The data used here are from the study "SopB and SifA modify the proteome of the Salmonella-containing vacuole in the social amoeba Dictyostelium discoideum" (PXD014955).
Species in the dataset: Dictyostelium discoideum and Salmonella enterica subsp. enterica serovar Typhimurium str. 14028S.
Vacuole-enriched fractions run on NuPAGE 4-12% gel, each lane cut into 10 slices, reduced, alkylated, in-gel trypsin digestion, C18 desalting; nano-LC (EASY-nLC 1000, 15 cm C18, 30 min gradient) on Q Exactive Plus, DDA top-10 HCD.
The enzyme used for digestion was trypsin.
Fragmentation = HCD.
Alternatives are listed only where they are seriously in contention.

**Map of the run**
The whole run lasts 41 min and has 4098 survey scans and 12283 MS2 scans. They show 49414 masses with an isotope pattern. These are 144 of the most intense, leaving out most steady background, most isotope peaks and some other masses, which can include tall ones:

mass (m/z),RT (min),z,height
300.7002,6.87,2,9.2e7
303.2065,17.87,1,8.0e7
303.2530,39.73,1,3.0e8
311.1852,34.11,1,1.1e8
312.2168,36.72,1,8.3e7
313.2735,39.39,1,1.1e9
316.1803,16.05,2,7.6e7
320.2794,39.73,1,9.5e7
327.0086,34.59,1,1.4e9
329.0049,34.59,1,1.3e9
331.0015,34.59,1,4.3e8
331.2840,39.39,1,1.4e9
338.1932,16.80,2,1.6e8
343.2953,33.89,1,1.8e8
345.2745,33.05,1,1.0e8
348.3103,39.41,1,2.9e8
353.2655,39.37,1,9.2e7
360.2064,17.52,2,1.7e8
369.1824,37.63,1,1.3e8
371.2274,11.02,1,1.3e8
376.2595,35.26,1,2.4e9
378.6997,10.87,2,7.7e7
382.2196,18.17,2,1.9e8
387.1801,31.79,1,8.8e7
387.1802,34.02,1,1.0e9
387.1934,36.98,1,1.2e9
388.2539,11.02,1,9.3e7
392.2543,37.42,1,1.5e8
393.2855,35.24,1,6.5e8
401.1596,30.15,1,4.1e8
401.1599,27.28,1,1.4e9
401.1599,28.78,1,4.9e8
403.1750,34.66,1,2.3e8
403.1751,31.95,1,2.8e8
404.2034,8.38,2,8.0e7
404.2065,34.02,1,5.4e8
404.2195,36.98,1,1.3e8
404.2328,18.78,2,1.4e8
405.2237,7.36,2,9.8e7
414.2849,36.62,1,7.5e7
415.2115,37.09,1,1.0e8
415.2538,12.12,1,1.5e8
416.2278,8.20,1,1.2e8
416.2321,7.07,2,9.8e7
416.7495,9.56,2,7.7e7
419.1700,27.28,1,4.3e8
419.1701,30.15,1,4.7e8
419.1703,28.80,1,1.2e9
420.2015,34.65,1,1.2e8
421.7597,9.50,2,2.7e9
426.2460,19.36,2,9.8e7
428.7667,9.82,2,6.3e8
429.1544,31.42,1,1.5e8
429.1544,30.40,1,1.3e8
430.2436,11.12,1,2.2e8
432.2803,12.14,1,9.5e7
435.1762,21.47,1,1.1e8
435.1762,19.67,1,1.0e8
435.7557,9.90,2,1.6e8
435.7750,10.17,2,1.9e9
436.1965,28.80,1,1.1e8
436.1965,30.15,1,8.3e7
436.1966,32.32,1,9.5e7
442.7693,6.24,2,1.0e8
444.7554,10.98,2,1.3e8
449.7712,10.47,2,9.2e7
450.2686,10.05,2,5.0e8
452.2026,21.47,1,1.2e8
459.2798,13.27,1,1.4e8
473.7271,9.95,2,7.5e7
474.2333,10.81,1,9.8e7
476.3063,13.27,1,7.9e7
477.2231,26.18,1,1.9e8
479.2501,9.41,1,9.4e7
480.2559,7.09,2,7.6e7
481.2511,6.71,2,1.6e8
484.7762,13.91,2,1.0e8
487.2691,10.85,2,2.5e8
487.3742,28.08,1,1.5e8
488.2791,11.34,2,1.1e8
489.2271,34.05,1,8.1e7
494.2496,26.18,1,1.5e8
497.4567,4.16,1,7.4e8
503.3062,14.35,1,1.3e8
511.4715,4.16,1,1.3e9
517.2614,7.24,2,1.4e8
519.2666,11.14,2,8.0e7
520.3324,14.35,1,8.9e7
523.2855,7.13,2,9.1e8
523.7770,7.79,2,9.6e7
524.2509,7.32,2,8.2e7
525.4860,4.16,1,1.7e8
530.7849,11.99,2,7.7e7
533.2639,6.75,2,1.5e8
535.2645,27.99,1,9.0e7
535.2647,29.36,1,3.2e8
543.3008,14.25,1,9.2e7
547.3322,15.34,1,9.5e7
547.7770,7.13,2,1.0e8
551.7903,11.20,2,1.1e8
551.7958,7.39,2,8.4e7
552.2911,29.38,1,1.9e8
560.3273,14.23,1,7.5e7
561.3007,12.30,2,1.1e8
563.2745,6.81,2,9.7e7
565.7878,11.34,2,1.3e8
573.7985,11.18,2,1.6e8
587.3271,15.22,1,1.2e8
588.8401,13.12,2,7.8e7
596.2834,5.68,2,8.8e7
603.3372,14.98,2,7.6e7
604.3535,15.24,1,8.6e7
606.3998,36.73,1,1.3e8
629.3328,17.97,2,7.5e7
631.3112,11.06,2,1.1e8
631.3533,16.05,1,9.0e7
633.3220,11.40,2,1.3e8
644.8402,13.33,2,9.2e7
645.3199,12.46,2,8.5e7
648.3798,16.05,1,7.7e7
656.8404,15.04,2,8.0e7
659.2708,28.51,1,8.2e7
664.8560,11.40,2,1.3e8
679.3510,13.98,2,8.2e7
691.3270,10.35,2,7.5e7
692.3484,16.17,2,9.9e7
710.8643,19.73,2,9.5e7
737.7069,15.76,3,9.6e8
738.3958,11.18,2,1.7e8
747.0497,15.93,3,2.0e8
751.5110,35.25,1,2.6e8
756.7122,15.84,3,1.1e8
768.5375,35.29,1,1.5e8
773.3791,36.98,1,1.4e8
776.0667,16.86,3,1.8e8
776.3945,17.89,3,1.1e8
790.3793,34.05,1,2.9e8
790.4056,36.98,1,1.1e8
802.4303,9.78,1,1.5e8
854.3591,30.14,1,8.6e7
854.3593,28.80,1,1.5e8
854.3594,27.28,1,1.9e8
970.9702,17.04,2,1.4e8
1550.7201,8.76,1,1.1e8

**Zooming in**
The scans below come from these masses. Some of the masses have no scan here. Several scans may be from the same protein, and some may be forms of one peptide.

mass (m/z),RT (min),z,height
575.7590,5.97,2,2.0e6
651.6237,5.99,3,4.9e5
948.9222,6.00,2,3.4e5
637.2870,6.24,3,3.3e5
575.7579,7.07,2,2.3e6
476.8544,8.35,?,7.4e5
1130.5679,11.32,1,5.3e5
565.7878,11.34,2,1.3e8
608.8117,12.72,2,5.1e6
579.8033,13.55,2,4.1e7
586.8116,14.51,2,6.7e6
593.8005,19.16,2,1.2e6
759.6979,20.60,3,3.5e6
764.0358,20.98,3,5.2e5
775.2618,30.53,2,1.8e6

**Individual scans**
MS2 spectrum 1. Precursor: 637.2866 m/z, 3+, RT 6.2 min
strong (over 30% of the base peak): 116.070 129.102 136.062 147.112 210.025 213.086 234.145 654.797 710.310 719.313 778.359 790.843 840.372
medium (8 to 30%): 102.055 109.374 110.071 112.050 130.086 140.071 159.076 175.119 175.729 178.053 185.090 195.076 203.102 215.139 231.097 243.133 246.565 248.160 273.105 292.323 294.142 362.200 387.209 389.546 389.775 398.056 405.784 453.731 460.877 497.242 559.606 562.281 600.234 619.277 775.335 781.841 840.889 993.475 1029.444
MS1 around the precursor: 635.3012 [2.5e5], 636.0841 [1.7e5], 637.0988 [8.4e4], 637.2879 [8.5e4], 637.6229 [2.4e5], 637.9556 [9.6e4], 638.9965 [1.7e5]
Best candidate: ETVE[Methyl]EAEDSKSEAEQSK
ID confidence: 80%
Other candidates: ETVEE[Methyl]AEDSKSEAEQSK [10%]
Same sequence; the site is what is uncertain.
What each peak is (top candidate): {"a1": 102.06, "y1-H2O": 129.10, "y1-NH3": 130.09, "y1": 147.11, "a2": 203.10, "b2-H2O": 213.09, "VE[Methyl]-CO internal": 215.14, "b2": 231.10, "y2": 234.15, "VE[Methyl] internal": 243.13, "E[Methyl]E internal": 273.11, "y3": 362.20, "y8 2+": 453.73, "y9 2+": 497.24, "y5": 562.28, "y11 2+": 619.28, "y12 2+": 654.80, "b13 2+": 710.31, "y13 2+": 719.31, "y7": 778.36, "y14-H2O 2+": 781.84, "y14 2+": 790.84, "y15 2+": 840.37, "y9": 993.48}

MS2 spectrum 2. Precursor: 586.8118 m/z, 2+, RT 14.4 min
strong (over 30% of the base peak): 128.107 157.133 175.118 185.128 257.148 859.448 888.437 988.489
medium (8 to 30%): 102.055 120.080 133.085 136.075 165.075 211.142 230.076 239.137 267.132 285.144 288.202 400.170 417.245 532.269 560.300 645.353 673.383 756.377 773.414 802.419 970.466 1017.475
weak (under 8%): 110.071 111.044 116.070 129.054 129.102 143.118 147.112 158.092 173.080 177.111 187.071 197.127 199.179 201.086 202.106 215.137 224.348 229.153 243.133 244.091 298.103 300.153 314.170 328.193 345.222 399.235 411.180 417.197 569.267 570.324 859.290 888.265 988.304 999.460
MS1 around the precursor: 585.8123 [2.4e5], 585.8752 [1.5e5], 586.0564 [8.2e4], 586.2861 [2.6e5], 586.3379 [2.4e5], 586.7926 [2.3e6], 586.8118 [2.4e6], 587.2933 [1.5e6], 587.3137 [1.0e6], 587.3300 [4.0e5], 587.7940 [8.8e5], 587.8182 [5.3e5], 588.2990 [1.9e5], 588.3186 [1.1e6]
Best candidate: ALEGELE[Methyl]ELR
ID confidence: 90%
Other candidates: -
What each peak is: {"immonium E": 102.06, "a2": 157.13, "y1-NH3": 158.09, "y1": 175.12, "b2": 185.13, "EG internal": 187.07, "LE-CO internal": 215.14, "LE[Methyl]-CO internal": 229.15, "LE[Methyl]-H2O internal": 239.14, "LE internal": 243.13, "LE[Methyl] internal": 257.15, "y2": 288.20, "LEG internal": 300.15, "b3": 314.17, "y5-H2O 2+": 328.19, "y3-H2O": 399.24, "y3": 417.25, "y4": 560.30, "y5": 673.38, "b7": 756.38, "y6": 802.42, "y7": 859.45, "y8": 988.49}

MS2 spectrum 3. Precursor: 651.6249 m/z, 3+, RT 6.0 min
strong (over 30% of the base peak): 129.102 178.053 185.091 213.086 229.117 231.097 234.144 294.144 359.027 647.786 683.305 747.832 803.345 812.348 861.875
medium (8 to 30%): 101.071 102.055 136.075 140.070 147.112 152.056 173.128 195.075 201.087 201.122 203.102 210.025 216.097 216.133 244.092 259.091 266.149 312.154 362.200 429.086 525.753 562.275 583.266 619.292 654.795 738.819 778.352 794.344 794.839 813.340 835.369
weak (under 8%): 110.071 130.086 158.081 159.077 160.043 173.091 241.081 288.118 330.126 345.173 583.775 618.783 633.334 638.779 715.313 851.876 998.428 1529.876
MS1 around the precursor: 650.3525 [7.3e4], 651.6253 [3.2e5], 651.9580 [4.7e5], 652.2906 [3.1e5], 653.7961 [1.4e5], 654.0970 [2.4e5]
Best candidate: ETVEEAEDSKSEAE[Carbamidomethyl]QSK
ID confidence: 30%
Other candidates: ETVEEAEDSKSE[Carbamidomethyl]AEQSK [20%]; ETVEEAEDSK[Carbamidomethyl]SEAEQSK [15%]; anything else [35%]
Same sequence; the site is what is uncertain.
What each peak is (top candidate): {"immonium Q": 101.07, "a1": 102.06, "y1-H2O": 129.10, "y1-NH3": 130.09, "y1": 147.11, "y3-NH3 2+": 173.09, "TV-CO internal": 173.13, "EA internal": 201.09, "TV internal": 201.12, "a2": 203.10, "b2-H2O": 213.09, "QS internal": 216.10, "y2-H2O": 216.13, "VE internal": 229.12, "b2": 231.10, "y2": 234.14, "EE-H2O internal": 241.08, "EE internal": 259.09, "SEA internal": 288.12, "b3-H2O": 312.15, "EEA internal": 330.13, "y3-NH3": 345.17, "y3": 362.20, "y9 2+": 525.75, "y10 2+": 583.27, "y5": 619.29, "y11-H2O 2+": 638.78, "y11 2+": 647.79, "y12 2+": 683.31, "y13-H2O 2+": 738.82, "y13 2+": 747.83, "y14-H2O 2+": 803.35, "y14 2+": 812.35, "y7": 835.37, "y15 2+": 861.88}

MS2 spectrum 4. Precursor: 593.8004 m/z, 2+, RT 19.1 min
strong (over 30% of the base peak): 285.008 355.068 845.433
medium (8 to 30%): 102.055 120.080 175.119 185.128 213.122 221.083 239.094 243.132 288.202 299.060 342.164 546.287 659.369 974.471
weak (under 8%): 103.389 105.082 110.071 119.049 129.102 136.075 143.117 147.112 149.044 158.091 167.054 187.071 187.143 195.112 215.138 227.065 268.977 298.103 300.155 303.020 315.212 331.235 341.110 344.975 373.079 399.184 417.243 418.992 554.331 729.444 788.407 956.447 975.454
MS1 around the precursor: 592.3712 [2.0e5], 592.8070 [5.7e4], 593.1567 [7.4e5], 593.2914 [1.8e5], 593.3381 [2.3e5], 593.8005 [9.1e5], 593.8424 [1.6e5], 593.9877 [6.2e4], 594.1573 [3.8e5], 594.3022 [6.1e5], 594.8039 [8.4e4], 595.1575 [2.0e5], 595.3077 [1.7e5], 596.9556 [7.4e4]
Against scan 2, the neutral mass is about 13.98 Da heavier. Shared peaks include that scan's y1, y2 and y3.
Best candidate: [Formyl]-ALEGELEELR
ID confidence: 85%
Other candidates: anything else [15%]
What each peak is: {"immonium E": 102.06, "y1-NH3": 158.09, "y1": 175.12, "a2": 185.13, "b2-H2O": 195.11, "b2": 213.12, "y2": 288.20, "LEG internal": 300.16, "b3": 342.16, "b4": 399.18, "y3": 417.24, "y4": 546.29, "y5": 659.37, "y6": 788.41, "y7": 845.43, "y8": 974.47}

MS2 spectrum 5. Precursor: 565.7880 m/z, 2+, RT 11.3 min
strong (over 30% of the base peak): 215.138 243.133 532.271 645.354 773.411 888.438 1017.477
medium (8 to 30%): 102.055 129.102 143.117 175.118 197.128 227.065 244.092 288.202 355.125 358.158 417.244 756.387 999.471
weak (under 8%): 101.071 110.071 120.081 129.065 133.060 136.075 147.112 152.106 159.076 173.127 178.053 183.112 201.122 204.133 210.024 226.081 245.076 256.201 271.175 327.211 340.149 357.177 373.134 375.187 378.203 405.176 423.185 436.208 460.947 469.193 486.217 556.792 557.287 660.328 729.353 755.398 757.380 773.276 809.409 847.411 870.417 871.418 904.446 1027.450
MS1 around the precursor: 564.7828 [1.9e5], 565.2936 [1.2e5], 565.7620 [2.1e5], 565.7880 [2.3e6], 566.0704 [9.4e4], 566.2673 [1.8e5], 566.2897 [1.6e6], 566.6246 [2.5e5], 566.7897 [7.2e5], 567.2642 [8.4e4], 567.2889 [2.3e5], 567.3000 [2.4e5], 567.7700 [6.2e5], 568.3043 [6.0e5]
Best candidate: LEDQIDELR
ID confidence: 99%
Other candidates: -
What each peak is: {"immonium Q": 101.07, "immonium E": 102.06, "y1": 175.12, "a2": 215.14, "ED-H2O internal": 227.07, "b2": 243.13, "DQ internal": 244.09, "ED internal": 245.08, "y2-NH3": 271.18, "y2": 288.20, "b3-H2O": 340.15, "EDQ-H2O internal": 355.13, "DQI internal": 357.18, "b3": 358.16, "EDQ internal": 373.13, "y6-H2O 2+": 378.20, "y3": 417.24, "y7-NH3 2+": 436.21, "b4-NH3": 469.19, "b4": 486.22, "y4": 532.27, "y5": 645.35, "y6-H2O": 755.40, "y6-NH3": 756.39, "y6": 773.41, "y7-NH3": 871.42, "y7": 888.44, "y8-H2O": 999.47, "y8": 1017.48}

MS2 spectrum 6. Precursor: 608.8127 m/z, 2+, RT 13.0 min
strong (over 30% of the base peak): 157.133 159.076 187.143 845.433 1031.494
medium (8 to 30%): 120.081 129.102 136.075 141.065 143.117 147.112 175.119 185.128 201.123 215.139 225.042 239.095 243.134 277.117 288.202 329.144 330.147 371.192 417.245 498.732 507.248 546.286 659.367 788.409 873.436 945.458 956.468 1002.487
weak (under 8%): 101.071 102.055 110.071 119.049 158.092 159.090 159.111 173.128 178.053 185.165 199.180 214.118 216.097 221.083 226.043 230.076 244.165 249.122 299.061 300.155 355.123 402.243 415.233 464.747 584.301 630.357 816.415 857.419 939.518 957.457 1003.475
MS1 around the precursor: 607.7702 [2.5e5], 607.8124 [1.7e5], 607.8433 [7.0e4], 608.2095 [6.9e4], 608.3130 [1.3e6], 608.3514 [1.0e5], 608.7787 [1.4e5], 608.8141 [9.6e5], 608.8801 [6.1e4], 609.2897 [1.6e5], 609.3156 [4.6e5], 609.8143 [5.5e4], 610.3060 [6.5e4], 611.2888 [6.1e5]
Best candidate: TLEGE[Carbamidomethyl]IDNLR
ID confidence: 65%
Other candidates: TLEGEID[Carbamidomethyl]NLR [5%]; anything else [30%]
Same sequence; the site is what is uncertain.
What each peak is (top candidate): {"immonium E": 102.06, "y1-NH3": 158.09, "y1": 175.12, "a2": 187.14, "b2": 215.14, "y2": 288.20, "y3": 402.24, "y5": 630.36, "y6": 816.42, "y7": 873.44, "y8": 1002.49}

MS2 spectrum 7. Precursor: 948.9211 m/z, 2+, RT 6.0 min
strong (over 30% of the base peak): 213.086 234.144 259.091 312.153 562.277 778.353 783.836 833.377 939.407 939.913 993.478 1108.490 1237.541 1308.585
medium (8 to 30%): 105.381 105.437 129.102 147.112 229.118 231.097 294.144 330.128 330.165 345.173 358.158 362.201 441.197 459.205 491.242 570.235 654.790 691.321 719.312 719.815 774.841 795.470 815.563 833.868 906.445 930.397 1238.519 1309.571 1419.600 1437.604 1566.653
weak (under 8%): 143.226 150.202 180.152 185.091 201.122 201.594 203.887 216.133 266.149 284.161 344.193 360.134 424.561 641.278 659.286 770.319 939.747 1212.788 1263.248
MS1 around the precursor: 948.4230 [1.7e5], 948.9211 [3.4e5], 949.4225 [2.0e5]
Best candidate: ETVEEAEDSKSEAEQSK picked at isotope +1
ID confidence: 99%
Other candidates: -
What each peak is: {"y1-H2O": 129.10, "y1": 147.11, "TV internal": 201.12, "b2-H2O": 213.09, "y2-H2O": 216.13, "VE internal": 229.12, "b2": 231.10, "y2": 234.14, "EE internal": 259.09, "b3-H2O": 312.15, "EEA internal": 330.13, "b3": 330.17, "y3-H2O": 344.19, "y3-NH3": 345.17, "VEE internal": 358.16, "y3": 362.20, "b4-H2O": 441.20, "b4": 459.21, "y4": 491.24, "y5": 562.28, "b5-H2O": 570.24, "b6-H2O": 641.28, "y12 2+": 654.79, "b6": 659.29, "y6": 691.32, "y13 2+": 719.31, "y13 2+ M+1": 719.82, "b7-H2O": 770.32, "y14-H2O 2+": 774.84, "y7": 778.35, "y14 2+": 783.84, "y15 2+": 833.38, "y8": 906.45, "prec-H2O 2+": 939.41, "prec-NH3 2+": 939.91, "y9": 993.48, "y10": 1108.49, "y11": 1237.54, "y12": 1308.59, "y13-H2O": 1419.60, "y13": 1437.60, "y14": 1566.65}

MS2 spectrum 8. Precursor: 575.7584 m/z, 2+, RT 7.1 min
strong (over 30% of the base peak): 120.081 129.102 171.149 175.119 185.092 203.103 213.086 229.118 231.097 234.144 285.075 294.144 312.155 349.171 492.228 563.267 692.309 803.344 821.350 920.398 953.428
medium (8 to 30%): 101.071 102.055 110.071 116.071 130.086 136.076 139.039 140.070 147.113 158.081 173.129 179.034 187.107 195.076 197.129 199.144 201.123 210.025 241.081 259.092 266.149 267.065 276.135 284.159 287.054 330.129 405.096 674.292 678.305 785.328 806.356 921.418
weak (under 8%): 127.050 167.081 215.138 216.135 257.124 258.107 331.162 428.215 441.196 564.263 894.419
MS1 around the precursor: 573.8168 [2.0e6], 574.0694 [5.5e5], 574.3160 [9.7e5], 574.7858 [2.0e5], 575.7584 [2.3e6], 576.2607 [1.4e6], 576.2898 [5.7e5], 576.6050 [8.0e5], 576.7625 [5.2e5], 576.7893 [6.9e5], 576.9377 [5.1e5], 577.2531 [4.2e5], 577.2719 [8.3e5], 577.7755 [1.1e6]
Best candidate: ETVEEAE[Methyl]DSK
ID confidence: 90%
Other candidates: -
What each peak is: {"a1": 102.06, "y1-H2O": 129.10, "y1-NH3": 130.09, "y1": 147.11, "TV-CO internal": 173.13, "TV internal": 201.12, "a2": 203.10, "b2-H2O": 213.09, "y2-H2O": 216.14, "VE internal": 229.12, "b2": 231.10, "y2": 234.14, "EE-H2O internal": 241.08, "EE internal": 259.09, "b3-H2O": 312.16, "EEA internal": 330.13, "y3-H2O": 331.16, "y3": 349.17, "b4-H2O": 441.20, "y4": 492.23, "y5": 563.27, "y6-H2O": 674.29, "y6": 692.31, "y7-H2O": 803.34, "y7": 821.35}

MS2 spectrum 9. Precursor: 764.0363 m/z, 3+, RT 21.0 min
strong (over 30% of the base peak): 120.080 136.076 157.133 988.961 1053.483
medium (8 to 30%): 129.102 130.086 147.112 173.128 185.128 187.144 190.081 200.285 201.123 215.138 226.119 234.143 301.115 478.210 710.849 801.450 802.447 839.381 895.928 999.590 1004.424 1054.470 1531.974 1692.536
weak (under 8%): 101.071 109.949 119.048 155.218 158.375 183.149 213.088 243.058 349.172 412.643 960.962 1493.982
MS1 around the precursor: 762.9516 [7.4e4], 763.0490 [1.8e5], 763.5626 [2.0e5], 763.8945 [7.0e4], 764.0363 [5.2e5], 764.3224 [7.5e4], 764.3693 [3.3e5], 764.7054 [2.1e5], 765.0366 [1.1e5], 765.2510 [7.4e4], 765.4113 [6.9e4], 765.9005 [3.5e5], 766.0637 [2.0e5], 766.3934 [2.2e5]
Best candidate: ALEGELEELRETVE[Methyl]EAEDSK
ID confidence: 10%
Other candidates: ALEGELEELRETVEE[Methyl]AEDSK [10%]; ALEGELEE[Methyl]LRETVEEAEDSK [5%]; ALEGELEELRE[Methyl]TVEEAEDSK [5%]; anything else [70%]
Same sequence; the site is what is uncertain.
What each peak is (top candidate): {"y1-H2O": 129.10, "y1-NH3": 130.09, "y1": 147.11, "a2": 157.13, "TV-CO internal": 173.13, "b2": 185.13, "TV internal": 201.12, "y2": 234.14, "y3": 349.17, "y4": 478.21, "y14 2+": 839.38, "y15 2+": 895.93, "y17 2+": 988.96, "y9-NH3": 1004.42, "y18 2+": 1053.48}

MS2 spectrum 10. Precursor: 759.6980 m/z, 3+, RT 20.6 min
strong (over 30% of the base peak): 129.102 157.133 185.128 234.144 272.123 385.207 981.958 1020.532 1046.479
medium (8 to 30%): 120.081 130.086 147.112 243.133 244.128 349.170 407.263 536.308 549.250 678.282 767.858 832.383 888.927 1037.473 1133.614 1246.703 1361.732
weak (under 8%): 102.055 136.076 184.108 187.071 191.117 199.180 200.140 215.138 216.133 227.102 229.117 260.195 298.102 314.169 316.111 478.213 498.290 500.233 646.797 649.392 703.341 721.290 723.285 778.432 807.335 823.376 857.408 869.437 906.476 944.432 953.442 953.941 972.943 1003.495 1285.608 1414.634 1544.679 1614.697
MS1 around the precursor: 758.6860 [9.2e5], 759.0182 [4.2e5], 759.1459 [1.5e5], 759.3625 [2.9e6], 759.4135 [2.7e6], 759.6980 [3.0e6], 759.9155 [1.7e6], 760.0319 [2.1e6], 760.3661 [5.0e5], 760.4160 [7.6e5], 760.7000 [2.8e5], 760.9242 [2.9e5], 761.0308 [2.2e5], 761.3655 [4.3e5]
Best candidate: ALEGELEELRETVEEAEDSK picked at isotope +1
ID confidence: 99%
Other candidates: -
What each peak is: {"immonium E": 102.06, "y1-H2O": 129.10, "y1-NH3": 130.09, "y1": 147.11, "a2": 157.13, "b2": 185.13, "EG internal": 187.07, "LE-CO internal": 215.14, "y2-H2O": 216.13, "VE internal": 229.12, "y2": 234.14, "LE internal": 243.13, "EGE-H2O internal": 298.10, "b3": 314.17, "EGE internal": 316.11, "y3": 349.17, "y4": 478.21, "b5": 500.23, "y5": 549.25, "y11 2+": 646.80, "y12 2+": 703.34, "y13 2+": 767.86, "y7": 807.34, "y14-H2O 2+": 823.38, "y14 2+": 832.38, "y15 2+": 888.93, "y16 2+": 953.44, "y16 2+ M+1": 953.94, "y17-H2O 2+": 972.94, "y17 2+": 981.96, "y18-H2O 2+": 1037.47, "y18 2+": 1046.48}

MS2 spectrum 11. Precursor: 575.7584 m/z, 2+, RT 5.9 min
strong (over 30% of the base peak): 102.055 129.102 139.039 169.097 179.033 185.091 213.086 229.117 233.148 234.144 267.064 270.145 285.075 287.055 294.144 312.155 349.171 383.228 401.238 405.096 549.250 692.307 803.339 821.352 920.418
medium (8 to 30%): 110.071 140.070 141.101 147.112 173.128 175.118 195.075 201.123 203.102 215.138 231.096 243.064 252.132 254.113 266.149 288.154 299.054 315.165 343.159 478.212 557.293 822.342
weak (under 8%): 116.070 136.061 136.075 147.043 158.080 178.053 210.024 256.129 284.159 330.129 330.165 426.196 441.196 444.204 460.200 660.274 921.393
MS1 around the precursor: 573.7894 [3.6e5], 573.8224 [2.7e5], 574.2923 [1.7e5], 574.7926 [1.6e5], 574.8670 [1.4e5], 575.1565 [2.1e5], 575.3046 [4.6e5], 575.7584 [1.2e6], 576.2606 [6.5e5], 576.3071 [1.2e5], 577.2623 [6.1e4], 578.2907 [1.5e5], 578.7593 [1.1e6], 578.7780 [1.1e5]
The same precursor as scan 8. A modification may sit on another residue here, which would move the fragments between the two sites. Shared peaks include that scan's b2, y1, y2, y3, y6 and y7.
Best candidate: ETVEE[Methyl]AEDSK
ID confidence: 90%
Other candidates: -
What each peak is: {"a1": 102.06, "y1-H2O": 129.10, "y1": 147.11, "a2": 203.10, "b2-H2O": 213.09, "b2": 231.10, "y2": 234.14, "b3-H2O": 312.16, "b3": 330.17, "y3": 349.17, "b4-H2O": 441.20, "y4-H2O": 460.20, "y4": 478.21, "y5": 549.25, "y6": 692.31, "y7-H2O": 803.34, "y7": 821.35, "y8": 920.42}

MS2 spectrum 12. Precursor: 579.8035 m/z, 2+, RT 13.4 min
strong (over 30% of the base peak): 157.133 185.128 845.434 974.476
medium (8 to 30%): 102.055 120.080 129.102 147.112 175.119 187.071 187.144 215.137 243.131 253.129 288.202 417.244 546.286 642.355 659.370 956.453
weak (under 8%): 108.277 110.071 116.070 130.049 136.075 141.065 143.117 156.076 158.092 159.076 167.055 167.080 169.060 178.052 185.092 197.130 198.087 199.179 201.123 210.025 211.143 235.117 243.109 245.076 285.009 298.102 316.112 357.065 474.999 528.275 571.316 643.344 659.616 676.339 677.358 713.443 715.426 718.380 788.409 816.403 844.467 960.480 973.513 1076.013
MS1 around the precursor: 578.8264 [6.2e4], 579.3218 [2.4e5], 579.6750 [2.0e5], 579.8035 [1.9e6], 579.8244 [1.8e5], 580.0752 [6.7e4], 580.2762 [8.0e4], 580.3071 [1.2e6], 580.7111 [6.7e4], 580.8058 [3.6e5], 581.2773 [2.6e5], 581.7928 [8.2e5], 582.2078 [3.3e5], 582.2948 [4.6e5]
Relative to scan 2, this peptide measures about 14.02 Da lighter. Recurring here: that scan's b2, y1, y2 and y3. Moved by the same mass: that scan's y4 to 546.29, y5 to 659.37, y6 to 788.41, y7 to 845.43, y8 to 974.48.
Best candidate: ALEGELEELR
ID confidence: 99%
Other candidates: -
What each peak is: {"immonium E": 102.06, "a2": 157.13, "y1-NH3": 158.09, "EG-CO internal": 159.08, "EG-H2O internal": 169.06, "y1": 175.12, "b2": 185.13, "EG internal": 187.07, "LE-CO internal": 215.14, "LE internal": 243.13, "y2": 288.20, "EGE-H2O internal": 298.10, "EGE internal": 316.11, "y3": 417.24, "y4-H2O": 528.28, "y4": 546.29, "y5": 659.37, "y6": 788.41, "y7": 845.43, "y8": 974.48}

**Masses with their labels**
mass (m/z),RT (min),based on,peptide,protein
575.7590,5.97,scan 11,ETVEE[Methyl]AEDSK,mhcA
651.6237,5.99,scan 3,ETVEEAEDSKSEAE[Carbamidomethyl]QSK (only a guess),"mhcA, if the peptide is right"
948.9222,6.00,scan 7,ETVEEAEDSKSEAEQSK picked at isotope +1,mhcA
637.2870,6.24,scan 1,ETVE[Methyl]EAEDSKSEAEQSK (site uncertain),mhcA
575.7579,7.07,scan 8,ETVEEAE[Methyl]DSK,mhcA
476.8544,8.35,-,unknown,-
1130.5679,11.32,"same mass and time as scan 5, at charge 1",LEDQIDELR,mhcA
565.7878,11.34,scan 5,LEDQIDELR,mhcA
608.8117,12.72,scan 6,TLEGE[Carbamidomethyl]IDNLR (uncertain),"mhcA, if the peptide is right"
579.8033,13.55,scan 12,ALEGELEELR,mhcA
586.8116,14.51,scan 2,ALEGELE[Methyl]ELR,mhcA
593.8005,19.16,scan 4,[Formyl]-ALEGELEELR,mhcA
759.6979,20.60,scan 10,ALEGELEELRETVEEAEDSK picked at isotope +1,mhcA
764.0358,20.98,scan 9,ALEGELEELRETVE[Methyl]EAEDSK (only a guess),"mhcA, if the peptide is right"
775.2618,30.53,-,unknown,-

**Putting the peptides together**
- Scans 1, 2, 4, 5, 7, 8, 10, 11 and 12: 5 peptides of Myosin-2 heavy chain (mhcA, P08799). These scans cover residues 1844-1852 and 1899-1925 of its 2116 residues. Scans 3, 6 and 9 may belong here too.